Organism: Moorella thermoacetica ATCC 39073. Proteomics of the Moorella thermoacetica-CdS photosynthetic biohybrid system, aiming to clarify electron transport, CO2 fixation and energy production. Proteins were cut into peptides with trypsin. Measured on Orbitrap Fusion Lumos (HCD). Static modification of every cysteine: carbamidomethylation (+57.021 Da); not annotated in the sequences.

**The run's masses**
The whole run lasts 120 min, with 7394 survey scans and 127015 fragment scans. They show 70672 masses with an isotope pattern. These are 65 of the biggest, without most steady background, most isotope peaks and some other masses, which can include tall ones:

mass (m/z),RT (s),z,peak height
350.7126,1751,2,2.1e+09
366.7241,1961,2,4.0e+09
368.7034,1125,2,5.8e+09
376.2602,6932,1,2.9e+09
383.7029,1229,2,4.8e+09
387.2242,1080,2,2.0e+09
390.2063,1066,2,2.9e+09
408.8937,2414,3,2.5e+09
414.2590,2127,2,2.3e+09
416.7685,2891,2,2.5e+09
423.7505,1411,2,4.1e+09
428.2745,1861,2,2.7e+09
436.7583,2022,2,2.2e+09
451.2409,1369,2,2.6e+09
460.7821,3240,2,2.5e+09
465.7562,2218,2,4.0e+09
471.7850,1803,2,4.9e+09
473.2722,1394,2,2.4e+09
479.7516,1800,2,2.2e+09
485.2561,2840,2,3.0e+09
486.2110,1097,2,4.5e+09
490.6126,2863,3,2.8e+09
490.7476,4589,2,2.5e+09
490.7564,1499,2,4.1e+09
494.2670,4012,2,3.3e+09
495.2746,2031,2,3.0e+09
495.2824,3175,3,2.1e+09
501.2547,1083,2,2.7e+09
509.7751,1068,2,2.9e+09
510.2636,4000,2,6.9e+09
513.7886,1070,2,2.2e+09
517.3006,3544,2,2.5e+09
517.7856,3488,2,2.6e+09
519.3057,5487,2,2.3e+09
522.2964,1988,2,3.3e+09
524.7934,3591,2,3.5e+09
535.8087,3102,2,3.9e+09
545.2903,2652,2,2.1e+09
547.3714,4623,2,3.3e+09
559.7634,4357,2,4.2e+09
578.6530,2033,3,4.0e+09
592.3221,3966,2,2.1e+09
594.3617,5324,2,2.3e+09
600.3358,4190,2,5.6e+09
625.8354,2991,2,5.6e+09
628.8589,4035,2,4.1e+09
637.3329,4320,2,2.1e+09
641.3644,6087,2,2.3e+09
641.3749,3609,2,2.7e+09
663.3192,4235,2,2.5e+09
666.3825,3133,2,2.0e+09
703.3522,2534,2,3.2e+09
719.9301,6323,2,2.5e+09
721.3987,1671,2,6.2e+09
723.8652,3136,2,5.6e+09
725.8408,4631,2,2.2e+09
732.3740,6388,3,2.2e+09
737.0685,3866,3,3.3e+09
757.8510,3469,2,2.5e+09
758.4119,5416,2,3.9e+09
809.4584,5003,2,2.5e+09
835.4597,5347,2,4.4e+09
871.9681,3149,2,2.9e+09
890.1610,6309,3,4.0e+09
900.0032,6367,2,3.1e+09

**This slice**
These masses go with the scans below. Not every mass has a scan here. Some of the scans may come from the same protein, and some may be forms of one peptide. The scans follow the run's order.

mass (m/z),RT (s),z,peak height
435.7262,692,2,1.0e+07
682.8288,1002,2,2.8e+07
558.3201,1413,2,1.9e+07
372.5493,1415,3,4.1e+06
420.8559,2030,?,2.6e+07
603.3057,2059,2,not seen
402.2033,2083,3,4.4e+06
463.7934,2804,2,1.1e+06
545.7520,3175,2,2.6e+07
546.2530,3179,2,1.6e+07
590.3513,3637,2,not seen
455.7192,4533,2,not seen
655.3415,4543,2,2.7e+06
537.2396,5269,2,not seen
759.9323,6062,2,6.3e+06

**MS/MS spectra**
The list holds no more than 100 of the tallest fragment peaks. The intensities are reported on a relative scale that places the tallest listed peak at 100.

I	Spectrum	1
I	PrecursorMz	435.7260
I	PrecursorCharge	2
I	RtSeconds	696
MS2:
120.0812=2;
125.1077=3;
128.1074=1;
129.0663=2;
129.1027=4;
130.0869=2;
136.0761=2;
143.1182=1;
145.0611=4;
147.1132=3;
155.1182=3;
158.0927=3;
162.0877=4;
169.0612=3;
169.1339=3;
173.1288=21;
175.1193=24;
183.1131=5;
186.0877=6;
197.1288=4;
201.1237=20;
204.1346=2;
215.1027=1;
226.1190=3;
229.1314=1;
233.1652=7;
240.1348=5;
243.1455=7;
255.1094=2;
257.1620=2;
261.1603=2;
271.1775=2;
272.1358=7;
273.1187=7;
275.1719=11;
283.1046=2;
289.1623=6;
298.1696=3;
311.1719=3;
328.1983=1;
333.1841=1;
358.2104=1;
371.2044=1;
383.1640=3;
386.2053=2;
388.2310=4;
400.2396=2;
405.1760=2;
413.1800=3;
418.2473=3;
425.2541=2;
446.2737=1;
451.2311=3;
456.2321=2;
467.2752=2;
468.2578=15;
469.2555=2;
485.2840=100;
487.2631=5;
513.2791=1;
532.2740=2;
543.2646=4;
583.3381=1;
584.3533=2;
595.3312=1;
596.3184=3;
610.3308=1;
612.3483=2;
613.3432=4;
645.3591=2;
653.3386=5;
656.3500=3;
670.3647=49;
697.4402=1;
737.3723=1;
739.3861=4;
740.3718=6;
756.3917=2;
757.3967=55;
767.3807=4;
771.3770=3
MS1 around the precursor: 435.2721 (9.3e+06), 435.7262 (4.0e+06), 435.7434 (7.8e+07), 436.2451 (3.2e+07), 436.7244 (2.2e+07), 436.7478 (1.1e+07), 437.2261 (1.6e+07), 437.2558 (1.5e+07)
Annotated peaks: y1 +R (175.1193); y4 +SGH (456.2321); y5 +S (543.2646); y5^2+ (272.1358); y6 +L (656.3500); y7 +D (771.3770); b2 +VD (215.1027); y1-NH3 (158.0927)
Shortlist:
1. VDLSSGHR	0.90
Source protein: Uncharacterized protein (Moth_0359, Q2RLJ6)
Likely co-fragmented peptide: LSGQPVNR, charge 2, m/z 435.74; its peaks: b2 (201.1237); y2 (289.1623); b4 (386.2053); y3 (388.2310); y4 (485.2840); y5 (613.3432); y6 (670.3647); y7 (757.3967)

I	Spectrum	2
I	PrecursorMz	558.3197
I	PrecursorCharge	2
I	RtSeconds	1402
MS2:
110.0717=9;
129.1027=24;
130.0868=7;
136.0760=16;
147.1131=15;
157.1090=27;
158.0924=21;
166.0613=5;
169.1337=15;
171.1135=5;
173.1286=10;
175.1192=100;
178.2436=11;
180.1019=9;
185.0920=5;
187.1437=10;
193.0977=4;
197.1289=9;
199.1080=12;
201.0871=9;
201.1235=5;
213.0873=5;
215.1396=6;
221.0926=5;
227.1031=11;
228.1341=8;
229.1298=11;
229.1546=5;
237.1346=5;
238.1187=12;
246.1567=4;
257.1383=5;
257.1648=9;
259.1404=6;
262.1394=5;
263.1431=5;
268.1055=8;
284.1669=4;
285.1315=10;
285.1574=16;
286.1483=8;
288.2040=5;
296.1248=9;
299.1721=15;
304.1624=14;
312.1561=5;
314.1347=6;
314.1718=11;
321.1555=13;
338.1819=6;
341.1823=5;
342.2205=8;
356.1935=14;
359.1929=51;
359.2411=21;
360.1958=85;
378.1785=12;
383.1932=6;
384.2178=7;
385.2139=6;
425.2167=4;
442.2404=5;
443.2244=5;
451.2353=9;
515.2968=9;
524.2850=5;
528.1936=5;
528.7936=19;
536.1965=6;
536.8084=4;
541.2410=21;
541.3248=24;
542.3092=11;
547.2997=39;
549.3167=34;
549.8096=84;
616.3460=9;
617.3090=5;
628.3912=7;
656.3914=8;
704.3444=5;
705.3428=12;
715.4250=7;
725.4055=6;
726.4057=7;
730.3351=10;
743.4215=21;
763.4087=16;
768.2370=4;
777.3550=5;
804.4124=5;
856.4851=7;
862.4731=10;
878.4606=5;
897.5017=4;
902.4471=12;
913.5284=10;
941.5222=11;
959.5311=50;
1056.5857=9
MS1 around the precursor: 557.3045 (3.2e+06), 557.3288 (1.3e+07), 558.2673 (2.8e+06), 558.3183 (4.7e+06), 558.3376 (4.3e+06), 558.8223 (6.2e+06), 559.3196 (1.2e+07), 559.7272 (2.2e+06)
Annotated peaks: y1 +R (175.1192); y6 (616.3460); y7 +F (763.4087); y8 +V (862.4731); y9 +P (959.5311); b6 (656.3914); b7 +S (743.4215); b9 +PT (941.5222); y1-H2O (157.1090); y1-NH3 (158.0924); y2-NH3 (259.1404); y3-NH3 (356.1935); y4-H2O (442.2404); y4-NH3 (443.2244); b2-NH3 (237.1346); b7-H2O (725.4055); a6 (628.3912); a7 (715.4250); a9 (913.5284); p-H2O^2+ (549.3167); p-NH3^2+ (549.8096); int. GVSP (341.1823)
Shortlist:
1. RPVFGVSPTR	0.99
Source protein: Uncharacterized protein (Moth_0359, Q2RLJ6)

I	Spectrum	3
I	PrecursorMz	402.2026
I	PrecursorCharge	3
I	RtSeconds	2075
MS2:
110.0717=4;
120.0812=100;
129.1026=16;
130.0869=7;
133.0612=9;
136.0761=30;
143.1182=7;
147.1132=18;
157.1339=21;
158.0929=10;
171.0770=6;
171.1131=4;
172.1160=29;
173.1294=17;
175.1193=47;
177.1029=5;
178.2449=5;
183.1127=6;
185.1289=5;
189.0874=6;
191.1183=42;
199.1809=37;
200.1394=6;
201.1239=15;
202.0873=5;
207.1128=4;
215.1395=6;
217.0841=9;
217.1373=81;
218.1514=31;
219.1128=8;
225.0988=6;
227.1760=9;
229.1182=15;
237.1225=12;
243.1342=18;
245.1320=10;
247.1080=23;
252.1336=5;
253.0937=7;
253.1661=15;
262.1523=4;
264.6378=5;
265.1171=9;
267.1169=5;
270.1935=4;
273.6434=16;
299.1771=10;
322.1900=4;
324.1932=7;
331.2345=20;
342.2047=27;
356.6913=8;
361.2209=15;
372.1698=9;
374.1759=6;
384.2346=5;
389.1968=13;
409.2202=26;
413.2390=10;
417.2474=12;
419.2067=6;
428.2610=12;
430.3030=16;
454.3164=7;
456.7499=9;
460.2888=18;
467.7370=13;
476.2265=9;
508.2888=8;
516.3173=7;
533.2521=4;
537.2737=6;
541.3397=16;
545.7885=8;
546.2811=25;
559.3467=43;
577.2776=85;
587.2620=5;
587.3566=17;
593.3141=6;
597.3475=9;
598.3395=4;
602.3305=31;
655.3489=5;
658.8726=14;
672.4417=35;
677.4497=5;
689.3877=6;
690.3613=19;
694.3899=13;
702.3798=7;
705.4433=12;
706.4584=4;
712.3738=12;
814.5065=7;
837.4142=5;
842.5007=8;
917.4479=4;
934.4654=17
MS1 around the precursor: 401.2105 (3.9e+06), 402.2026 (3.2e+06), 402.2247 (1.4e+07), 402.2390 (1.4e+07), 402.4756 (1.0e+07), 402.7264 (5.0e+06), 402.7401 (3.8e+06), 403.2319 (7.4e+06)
Annotated peaks: y1 +R (175.1193); y2 +S (262.1523); y3 +V (361.2209); y4 +V (460.2888); y5 +H (597.3475); y5^2+ (299.1771); y6 +D (712.3738); y6^2+ (356.6913); y8^2+ +SL (456.7499); y1-NH3 (158.0929); a2 (265.1171); imm(H) (110.0717); imm(Y) (136.0761)
Shortlist:
1. EYSLDHVVSR	0.90
Source protein: DUF1634 domain-containing protein (Moth_0372, Q2RLI3)
Likely co-fragmented peptide: AFAIIRPPGHHSFR, charge 4, m/z 402.23; its peaks: b2 (219.1128); y2 (322.1900); y3 (409.2202); b5 (516.3173); y4 (546.2811); y7 (837.4142); y8 (934.4654)

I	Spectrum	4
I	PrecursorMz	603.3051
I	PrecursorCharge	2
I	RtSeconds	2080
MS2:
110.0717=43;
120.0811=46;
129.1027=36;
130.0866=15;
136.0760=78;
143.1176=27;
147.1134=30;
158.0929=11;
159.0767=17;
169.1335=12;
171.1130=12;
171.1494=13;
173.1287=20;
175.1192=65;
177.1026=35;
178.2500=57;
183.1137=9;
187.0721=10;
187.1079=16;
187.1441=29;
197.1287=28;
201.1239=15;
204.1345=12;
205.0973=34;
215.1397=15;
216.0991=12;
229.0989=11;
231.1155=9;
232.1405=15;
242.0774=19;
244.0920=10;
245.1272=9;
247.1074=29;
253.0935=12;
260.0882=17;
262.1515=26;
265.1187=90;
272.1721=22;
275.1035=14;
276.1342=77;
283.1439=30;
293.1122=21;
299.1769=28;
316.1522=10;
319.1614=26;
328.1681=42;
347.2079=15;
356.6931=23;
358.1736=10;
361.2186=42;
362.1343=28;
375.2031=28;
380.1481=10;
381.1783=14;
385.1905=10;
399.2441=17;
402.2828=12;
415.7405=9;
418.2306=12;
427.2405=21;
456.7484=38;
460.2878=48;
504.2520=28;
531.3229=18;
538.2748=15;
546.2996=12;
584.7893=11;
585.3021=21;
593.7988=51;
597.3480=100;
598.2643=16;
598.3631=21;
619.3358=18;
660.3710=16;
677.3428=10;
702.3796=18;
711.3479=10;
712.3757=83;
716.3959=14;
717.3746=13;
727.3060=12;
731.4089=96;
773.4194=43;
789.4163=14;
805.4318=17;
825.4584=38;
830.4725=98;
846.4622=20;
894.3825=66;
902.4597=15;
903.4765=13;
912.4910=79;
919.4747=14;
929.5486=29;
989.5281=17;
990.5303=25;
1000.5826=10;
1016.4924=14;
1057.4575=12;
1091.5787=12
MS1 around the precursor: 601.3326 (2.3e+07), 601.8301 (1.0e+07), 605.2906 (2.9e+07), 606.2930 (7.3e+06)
Annotated peaks: y1 +R (175.1192); y2 +S (262.1515); y3 +V (361.2186); y4 +V (460.2878); y5 +H (597.3480); y5^2+ (299.1769); y6 +D (712.3757); y6^2+ (356.6931); y7 +L (825.4584); y8 +S (912.4910); y8^2+ (456.7484); b2 +EY (293.1122); b3 +S (380.1481); y1-NH3 (158.0929); y2-NH3 (245.1272); b2-H2O (275.1035); b3-H2O (362.1343); b6-H2O (727.3060); a2 (265.1187); p-H2O^2+ (593.7988); int. SLD (316.1522); imm(H) (110.0717); imm(Y) (136.0760)
Shortlist:
1. EYSLDHVVSR at M+1	0.99
Source protein: DUF1634 domain-containing protein (Moth_0372, Q2RLI3)

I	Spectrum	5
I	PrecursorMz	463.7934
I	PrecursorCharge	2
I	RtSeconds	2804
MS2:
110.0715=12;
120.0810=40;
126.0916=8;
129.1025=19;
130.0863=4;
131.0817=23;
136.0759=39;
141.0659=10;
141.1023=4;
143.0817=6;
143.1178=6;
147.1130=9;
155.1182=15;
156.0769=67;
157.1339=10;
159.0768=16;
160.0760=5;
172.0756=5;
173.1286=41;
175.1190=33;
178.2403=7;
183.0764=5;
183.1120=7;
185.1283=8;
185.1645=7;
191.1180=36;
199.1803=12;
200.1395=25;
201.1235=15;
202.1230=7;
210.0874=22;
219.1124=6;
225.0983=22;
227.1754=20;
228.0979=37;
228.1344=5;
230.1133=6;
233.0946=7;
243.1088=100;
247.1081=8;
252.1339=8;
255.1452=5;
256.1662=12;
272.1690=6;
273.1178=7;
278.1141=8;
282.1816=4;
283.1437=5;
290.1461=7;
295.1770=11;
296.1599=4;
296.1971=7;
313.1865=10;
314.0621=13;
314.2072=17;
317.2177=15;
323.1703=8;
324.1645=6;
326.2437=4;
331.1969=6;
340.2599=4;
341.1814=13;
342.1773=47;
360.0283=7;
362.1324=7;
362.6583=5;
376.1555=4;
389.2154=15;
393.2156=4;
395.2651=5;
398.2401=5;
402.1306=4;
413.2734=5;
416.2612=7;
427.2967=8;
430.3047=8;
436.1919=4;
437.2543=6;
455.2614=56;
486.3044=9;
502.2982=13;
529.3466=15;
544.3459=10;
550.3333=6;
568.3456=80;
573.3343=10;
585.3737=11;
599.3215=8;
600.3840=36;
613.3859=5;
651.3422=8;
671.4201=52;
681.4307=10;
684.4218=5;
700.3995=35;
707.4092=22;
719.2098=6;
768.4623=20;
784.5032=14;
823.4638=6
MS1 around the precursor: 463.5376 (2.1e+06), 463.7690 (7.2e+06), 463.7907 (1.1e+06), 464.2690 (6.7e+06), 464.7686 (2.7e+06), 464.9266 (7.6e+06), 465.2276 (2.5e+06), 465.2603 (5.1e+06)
Annotated peaks: y1 +R (175.1190); y3 +QI (416.2612); y4 +I (529.3466); y5 +A (600.3840); y6 +A (671.4201); y7 +L (784.5032); b2 +AA (143.0817); b3 +L (256.1662); b5 +AA (398.2401)
Shortlist:
1. AALAAIQIR	0.90
Source protein: Uncharacterized protein (Moth_0359, Q2RLJ6)

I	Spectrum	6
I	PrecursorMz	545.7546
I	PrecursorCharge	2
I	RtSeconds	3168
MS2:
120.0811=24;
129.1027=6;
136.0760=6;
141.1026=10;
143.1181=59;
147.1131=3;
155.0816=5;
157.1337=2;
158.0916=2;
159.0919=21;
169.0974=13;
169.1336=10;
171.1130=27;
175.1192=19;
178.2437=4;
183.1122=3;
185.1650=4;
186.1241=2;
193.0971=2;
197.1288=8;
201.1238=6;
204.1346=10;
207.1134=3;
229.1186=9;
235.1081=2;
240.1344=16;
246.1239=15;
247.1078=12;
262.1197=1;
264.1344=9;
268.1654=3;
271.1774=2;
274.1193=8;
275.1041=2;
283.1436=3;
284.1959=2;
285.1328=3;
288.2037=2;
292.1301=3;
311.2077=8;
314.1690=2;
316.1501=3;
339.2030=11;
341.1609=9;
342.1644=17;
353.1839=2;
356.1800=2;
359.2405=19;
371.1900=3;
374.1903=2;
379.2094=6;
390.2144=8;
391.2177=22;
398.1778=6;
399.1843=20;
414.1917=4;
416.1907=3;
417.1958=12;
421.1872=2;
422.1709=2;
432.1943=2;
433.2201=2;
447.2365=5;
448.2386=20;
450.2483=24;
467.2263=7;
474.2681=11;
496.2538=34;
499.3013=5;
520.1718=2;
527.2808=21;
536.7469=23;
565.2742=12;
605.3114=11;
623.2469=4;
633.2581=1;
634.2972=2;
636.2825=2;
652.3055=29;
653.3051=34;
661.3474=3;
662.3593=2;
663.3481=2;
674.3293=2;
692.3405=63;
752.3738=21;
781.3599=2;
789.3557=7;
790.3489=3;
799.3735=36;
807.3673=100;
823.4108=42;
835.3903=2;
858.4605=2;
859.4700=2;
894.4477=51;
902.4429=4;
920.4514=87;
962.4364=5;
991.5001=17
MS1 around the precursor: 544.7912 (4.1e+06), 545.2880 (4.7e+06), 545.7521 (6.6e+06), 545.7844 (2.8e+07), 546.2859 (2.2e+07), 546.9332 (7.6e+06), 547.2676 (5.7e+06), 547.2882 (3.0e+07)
Annotated peaks: y1 +R (175.1192); y3 +GF (379.2094); y4 +A (450.2483); y5 +D (565.2742); y5^2+ (283.1436); y6 +S (652.3055); y7 +F (799.3735); y8 +Y (962.4364); b2 +QY (292.1301); y1-NH3 (158.0916); y4-NH3 (433.2201); y6-H2O (634.2972); y7-H2O (781.3599); b2-H2O (274.1193); b2-NH3 (275.1041); b3-H2O (421.1872); b3-NH3 (422.1709); b5-H2O (623.2469); a2 (264.1344); p-H2O^2+ (536.7469); imm(F) (120.0811); imm(Y) (136.0760)
Shortlist:
1. QYFSDAGFR	0.99
Source protein: Uncharacterized protein (Moth_0359, Q2RLJ6)
Likely co-fragmented peptide: VPAAVWYER, charge 2, m/z 545.79; its peaks: b2 (197.1288); b3 (268.1654); b4 (339.2030); y3 (467.2263); y4 (653.3051); y5 (752.3738); y6 (823.4108); y7 (894.4477); y8 (991.5001)

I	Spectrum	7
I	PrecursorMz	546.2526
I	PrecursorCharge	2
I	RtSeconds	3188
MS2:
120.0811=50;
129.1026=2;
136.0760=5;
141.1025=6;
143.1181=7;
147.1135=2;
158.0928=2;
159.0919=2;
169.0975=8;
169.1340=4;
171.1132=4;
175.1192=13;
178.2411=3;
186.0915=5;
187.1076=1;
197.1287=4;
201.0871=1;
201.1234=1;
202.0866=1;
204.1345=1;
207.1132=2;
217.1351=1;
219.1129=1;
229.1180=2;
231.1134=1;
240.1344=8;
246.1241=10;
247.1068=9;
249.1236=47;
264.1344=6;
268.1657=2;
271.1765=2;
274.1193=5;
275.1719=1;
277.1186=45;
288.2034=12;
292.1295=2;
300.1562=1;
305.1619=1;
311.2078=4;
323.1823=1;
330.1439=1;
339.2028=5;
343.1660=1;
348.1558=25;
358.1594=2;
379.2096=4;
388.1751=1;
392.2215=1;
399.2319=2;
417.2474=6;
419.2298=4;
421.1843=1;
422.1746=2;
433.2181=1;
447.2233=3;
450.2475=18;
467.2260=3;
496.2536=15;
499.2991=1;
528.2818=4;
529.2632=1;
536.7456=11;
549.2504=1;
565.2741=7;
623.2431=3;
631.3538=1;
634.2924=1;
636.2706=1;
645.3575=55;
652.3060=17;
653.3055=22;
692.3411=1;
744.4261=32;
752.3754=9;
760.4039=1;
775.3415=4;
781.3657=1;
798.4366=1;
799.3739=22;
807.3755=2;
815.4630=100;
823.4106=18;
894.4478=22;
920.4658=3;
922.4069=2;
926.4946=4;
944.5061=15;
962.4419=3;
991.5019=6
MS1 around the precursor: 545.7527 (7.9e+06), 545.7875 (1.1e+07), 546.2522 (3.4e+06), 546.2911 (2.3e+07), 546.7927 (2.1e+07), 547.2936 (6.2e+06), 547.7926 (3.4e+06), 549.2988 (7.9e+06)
Annotated peaks: y1 +R (175.1192); y3 +GF (379.2096); y4 +A (450.2475); y5 +D (565.2741); y6 +S (652.3060); y7 +F (799.3739); y8 +Y (962.4419); b2 +QY (292.1295); y1-NH3 (158.0928); y2-NH3 (305.1619); y4-NH3 (433.2181); y6-H2O (634.2924); y7-H2O (781.3657); b2-H2O (274.1193); b3-H2O (421.1843); b3-NH3 (422.1746); b5-H2O (623.2431); a2 (264.1344); p-H2O^2+ (536.7456); imm(F) (120.0811); imm(Y) (136.0760); y6 isotope (653.3055)
Shortlist:
1. QYFSDAGFR at M+1	0.99
Source protein: Uncharacterized protein (Moth_0359, Q2RLJ6)

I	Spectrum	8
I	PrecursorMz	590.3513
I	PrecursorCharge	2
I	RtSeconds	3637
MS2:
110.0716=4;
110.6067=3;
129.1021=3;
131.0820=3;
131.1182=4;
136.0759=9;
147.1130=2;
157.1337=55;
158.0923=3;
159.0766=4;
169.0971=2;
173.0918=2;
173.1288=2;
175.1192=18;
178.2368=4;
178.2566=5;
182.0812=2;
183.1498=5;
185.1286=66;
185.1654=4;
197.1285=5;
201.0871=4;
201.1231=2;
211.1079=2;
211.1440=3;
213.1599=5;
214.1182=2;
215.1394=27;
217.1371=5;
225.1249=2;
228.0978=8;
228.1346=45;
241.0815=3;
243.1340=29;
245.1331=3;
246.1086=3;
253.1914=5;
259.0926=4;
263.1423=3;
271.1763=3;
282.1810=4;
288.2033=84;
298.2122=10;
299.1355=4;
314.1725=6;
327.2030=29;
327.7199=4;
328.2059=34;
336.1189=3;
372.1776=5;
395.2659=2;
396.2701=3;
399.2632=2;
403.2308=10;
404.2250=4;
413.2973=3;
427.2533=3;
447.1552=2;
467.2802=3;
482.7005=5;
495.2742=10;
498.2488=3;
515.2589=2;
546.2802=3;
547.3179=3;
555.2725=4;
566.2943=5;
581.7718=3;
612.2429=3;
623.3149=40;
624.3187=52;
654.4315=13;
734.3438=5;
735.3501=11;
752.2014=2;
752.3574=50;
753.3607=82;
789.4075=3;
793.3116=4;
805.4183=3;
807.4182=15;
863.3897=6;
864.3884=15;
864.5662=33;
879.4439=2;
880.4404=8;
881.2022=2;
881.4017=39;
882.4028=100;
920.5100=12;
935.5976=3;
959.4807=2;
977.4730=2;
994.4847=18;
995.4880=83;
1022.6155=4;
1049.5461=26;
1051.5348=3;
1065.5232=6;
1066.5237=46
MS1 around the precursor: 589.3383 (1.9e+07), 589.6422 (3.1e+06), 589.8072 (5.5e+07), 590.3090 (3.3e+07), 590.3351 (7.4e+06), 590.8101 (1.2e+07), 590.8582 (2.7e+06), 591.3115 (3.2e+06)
Annotated peaks: nothing assigned
Shortlist: not identified
Some peaks fit a peptide that may have been co-isolated: LALEEGYDLR, charge 2, m/z 589.81; its peaks: y1 (175.1192); b2 (185.1286); y2 (288.2033); b3 (298.2122); y3 (403.2308); b4 (427.2533); y4 (566.2943); y5 (623.3149); y6 (752.3574); y7 (881.4017); y8 (994.4847); y9 (1065.5232)

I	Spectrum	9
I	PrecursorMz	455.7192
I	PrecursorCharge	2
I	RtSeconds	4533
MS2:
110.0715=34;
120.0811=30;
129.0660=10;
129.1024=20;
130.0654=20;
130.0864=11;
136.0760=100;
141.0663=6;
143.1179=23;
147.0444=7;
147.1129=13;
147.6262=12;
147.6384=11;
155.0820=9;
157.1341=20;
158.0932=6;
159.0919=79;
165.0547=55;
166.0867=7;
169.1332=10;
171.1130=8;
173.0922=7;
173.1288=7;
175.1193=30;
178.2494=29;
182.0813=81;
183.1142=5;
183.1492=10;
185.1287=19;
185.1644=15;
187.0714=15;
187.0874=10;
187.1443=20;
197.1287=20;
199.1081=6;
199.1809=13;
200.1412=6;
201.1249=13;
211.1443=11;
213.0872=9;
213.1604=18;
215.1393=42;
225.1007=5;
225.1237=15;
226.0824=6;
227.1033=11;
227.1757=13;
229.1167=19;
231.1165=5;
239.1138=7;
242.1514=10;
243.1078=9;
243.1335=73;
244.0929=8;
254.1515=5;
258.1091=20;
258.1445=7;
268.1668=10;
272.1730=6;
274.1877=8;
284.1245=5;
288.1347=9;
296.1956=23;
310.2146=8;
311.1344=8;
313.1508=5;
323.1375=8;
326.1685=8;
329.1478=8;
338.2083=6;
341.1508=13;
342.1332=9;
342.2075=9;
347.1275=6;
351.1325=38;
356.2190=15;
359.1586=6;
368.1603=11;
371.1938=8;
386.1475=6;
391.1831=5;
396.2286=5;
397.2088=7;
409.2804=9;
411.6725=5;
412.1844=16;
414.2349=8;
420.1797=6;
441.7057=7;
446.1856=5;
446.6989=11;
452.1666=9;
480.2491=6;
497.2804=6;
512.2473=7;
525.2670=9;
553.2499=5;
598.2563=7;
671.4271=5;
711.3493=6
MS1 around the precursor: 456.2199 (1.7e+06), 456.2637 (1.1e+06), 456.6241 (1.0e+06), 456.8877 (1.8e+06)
Annotated peaks: nothing assigned
Shortlist: none found

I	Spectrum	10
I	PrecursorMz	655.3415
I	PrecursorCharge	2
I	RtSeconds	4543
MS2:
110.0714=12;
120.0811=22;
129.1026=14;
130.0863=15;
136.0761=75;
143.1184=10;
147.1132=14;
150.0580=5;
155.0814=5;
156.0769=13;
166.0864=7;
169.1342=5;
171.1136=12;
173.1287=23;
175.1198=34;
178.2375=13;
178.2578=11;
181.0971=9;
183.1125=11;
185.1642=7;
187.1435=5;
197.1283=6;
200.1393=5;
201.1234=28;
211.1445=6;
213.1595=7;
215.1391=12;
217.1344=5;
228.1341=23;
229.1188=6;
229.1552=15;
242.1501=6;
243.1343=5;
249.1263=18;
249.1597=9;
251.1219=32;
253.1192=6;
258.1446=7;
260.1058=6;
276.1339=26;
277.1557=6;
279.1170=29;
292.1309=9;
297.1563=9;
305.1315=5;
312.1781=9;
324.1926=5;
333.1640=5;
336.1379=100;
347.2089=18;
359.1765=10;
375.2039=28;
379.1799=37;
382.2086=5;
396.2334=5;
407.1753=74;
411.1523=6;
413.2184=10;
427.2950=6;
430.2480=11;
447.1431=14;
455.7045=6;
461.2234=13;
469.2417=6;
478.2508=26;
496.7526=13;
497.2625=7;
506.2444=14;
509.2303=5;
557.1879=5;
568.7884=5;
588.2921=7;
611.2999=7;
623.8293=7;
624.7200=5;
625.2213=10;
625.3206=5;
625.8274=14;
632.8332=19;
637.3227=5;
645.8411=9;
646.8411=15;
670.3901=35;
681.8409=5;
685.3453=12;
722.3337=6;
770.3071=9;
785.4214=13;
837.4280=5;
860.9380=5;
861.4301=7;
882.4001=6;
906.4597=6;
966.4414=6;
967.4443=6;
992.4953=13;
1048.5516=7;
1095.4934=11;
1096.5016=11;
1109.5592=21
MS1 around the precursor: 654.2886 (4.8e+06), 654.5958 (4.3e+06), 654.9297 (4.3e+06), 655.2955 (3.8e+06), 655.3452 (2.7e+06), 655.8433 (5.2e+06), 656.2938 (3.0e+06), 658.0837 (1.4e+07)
Annotated peaks: nothing assigned
Shortlist: unidentified

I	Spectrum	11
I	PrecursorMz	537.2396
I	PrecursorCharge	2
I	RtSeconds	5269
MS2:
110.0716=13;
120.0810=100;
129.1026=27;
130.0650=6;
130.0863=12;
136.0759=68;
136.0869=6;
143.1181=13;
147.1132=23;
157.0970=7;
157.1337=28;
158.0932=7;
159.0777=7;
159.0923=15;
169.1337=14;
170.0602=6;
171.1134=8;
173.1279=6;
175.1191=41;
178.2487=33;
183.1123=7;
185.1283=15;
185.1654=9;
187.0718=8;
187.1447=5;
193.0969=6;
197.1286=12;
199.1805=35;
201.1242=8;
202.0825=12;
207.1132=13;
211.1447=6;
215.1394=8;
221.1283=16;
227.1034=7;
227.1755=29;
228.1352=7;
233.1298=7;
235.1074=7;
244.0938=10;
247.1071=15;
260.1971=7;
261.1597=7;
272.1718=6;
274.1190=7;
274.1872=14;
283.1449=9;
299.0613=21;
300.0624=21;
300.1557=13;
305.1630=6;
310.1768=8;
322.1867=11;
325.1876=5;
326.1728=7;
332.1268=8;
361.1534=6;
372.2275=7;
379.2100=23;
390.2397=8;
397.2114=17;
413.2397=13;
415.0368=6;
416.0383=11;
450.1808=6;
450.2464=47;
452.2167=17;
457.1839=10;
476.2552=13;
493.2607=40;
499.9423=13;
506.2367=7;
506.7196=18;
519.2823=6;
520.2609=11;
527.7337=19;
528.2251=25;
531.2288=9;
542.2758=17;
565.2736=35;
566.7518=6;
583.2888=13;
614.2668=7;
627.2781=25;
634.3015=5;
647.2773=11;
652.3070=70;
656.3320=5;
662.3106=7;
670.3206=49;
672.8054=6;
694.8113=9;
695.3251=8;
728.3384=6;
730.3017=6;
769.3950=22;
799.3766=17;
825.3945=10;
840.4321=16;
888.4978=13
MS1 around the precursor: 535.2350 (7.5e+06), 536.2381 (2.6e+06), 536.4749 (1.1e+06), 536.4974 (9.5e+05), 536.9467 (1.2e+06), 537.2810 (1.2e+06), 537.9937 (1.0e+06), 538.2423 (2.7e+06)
Against scan 6, this peptide measures about 17.03 Da lighter. The peaks in common include scan 6's y1, y3, y4, y5, y6 and y7.
Annotated peaks: y1 +R (175.1191); y2 +F (322.1867); y3 +G (379.2100); y4 +A (450.2464); y5 +D (565.2736); y6 +S (652.3070); y7 +F (799.3766); y1-NH3 (158.0932); y2-NH3 (305.1630); y6-H2O (634.3015); a2 (247.1071); int. DAG (244.0938); imm(F) (120.0810); imm(Y) (136.0759)
Shortlist:
1. (pyro)-QYFSDAGFR	0.99
Source protein: Uncharacterized protein (Moth_0359, Q2RLJ6)

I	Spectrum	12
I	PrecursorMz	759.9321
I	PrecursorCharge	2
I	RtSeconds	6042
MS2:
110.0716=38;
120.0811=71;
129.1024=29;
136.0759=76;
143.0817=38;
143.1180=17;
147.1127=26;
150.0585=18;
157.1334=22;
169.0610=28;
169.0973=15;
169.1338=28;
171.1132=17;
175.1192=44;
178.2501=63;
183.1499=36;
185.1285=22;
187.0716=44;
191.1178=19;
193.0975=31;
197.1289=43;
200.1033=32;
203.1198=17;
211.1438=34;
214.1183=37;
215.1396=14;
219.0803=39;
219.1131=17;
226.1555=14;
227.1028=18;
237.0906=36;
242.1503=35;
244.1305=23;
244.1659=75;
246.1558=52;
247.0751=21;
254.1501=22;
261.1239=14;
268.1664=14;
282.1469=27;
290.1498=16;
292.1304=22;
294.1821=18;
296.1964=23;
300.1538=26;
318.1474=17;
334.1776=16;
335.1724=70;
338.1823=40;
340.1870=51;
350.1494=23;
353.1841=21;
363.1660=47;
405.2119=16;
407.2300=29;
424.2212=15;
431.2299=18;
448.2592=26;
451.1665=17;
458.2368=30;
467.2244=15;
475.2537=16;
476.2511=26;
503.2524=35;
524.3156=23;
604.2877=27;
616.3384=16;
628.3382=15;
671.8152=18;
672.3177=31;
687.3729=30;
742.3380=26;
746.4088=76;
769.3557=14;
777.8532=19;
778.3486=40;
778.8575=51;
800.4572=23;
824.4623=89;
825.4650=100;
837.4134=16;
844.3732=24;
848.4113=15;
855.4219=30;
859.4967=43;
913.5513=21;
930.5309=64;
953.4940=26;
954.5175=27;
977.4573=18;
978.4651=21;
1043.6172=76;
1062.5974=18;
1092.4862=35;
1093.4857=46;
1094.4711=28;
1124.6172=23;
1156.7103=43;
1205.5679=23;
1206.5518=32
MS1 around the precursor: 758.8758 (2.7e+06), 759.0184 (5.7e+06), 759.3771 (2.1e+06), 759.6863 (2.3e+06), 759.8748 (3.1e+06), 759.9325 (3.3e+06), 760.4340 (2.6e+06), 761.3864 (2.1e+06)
Annotated peaks: y1 +K (147.1127); y2 +P (244.1659); y3 +Y (407.2300); y6 +PEL (746.4088); y7 +L (859.4967); y8 +A (930.5309); y9 +L (1043.6172); b2 +AA (143.0817); b3 +G (200.1033); b4 +Y (363.1660); b5 +I (476.2511); y1-H2O (129.1024); y2-H2O (226.1555); b5-H2O (458.2368); a4 (335.1724); a5 (448.2592); int. AGY (292.1304); int. GYI (334.1776); int. LPE (340.1870); int. AGYI (405.2119); int. PELY (503.2524); imm(Y) (136.0759)
Shortlist:
1. AAGYILALPELYPK	0.99
Source protein: Uncharacterized protein (Moth_0359, Q2RLJ6)

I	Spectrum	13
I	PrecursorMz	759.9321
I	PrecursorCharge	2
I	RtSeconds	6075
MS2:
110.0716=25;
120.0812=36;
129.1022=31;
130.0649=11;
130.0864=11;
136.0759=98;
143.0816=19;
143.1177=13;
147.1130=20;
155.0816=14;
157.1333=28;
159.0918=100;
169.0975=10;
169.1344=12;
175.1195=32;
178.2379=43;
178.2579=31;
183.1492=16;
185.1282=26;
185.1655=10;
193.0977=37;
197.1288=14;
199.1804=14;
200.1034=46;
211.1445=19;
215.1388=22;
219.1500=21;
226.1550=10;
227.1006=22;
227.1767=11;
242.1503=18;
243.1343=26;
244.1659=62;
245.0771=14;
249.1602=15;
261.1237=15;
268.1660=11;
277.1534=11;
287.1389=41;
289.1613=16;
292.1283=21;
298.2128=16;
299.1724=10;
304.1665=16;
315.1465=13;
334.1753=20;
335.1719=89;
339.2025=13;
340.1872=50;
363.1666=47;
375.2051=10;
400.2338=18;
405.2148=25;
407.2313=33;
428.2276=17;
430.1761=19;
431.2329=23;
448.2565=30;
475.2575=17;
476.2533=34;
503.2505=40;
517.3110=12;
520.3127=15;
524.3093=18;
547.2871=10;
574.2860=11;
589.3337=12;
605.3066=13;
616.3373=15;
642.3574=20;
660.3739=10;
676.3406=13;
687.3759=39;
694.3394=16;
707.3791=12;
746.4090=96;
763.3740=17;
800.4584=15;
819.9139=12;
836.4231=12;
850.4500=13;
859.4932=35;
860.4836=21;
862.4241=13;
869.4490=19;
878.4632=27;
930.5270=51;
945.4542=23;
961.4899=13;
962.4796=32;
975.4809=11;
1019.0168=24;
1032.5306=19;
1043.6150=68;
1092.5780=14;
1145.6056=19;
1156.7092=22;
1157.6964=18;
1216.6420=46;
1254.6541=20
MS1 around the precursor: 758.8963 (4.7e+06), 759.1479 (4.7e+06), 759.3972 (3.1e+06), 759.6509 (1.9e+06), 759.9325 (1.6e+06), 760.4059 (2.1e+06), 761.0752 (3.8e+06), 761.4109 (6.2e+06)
The same precursor as scan 12. The peaks in common include that scan's b5, y1, y2, y3, y6, y7, y8 and y9.
Annotated peaks: y1 +K (147.1130); y2 +P (244.1659); y3 +Y (407.2313); y4 +L (520.3127); y6 +PE (746.4090); y7 +L (859.4932); y8 +A (930.5270); y9 +L (1043.6150); y10 +I (1156.7092); b2 +AA (143.0816); b3 +G (200.1034); b4 +Y (363.1666); b5 +I (476.2533); b6 +L (589.3337); b7 +A (660.3739); y1-H2O (129.1022); y1-NH3 (130.0864); y2-H2O (226.1550); b7-H2O (642.3574); a4 (335.1719); a5 (448.2565); int. AGY (292.1283); int. ILA (298.2128); int. GYI (334.1753); int. LPE (340.1872); int. AGYI (405.2148); int. PELY (503.2505); imm(Y) (136.0759)
Shortlist:
1. AAGYILALPELYPK	0.99
Source protein: Uncharacterized protein (Moth_0359, Q2RLJ6)

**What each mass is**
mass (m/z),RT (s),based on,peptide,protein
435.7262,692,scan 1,VDLSSGHR,Uncharacterized protein (Q2RLJ6)
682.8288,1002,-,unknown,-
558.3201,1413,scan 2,RPVFGVSPTR,Uncharacterized protein (Q2RLJ6)
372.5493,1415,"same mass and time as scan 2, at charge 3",RPVFGVSPTR,Uncharacterized protein (Q2RLJ6)
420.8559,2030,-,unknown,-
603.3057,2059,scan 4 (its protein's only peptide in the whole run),EYSLDHVVSR at M+1,DUF1634 domain-containing protein (Q2RLI3) (rests on one peptide)
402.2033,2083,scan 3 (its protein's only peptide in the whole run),EYSLDHVVSR,DUF1634 domain-containing protein (Q2RLI3) (rests on one peptide)
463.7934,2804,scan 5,AALAAIQIR,Uncharacterized protein (Q2RLJ6)
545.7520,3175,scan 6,QYFSDAGFR,Uncharacterized protein (Q2RLJ6)
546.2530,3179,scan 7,QYFSDAGFR at M+1,Uncharacterized protein (Q2RLJ6)
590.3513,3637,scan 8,unknown,-
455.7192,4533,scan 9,unknown,-
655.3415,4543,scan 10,unknown,-
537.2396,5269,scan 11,(pyro)-QYFSDAGFR,Uncharacterized protein (Q2RLJ6)
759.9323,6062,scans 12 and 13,AAGYILALPELYPK,Uncharacterized protein (Q2RLJ6)

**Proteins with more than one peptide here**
- Scans 1, 2, 5, 6, 7, 11, 12 and 13: 5 peptides of Uncharacterized protein (Moth_0359, Q2RLJ6). These scans cover residues 36-49, 52-60, 68-75 and 110-128 of its 141 residues.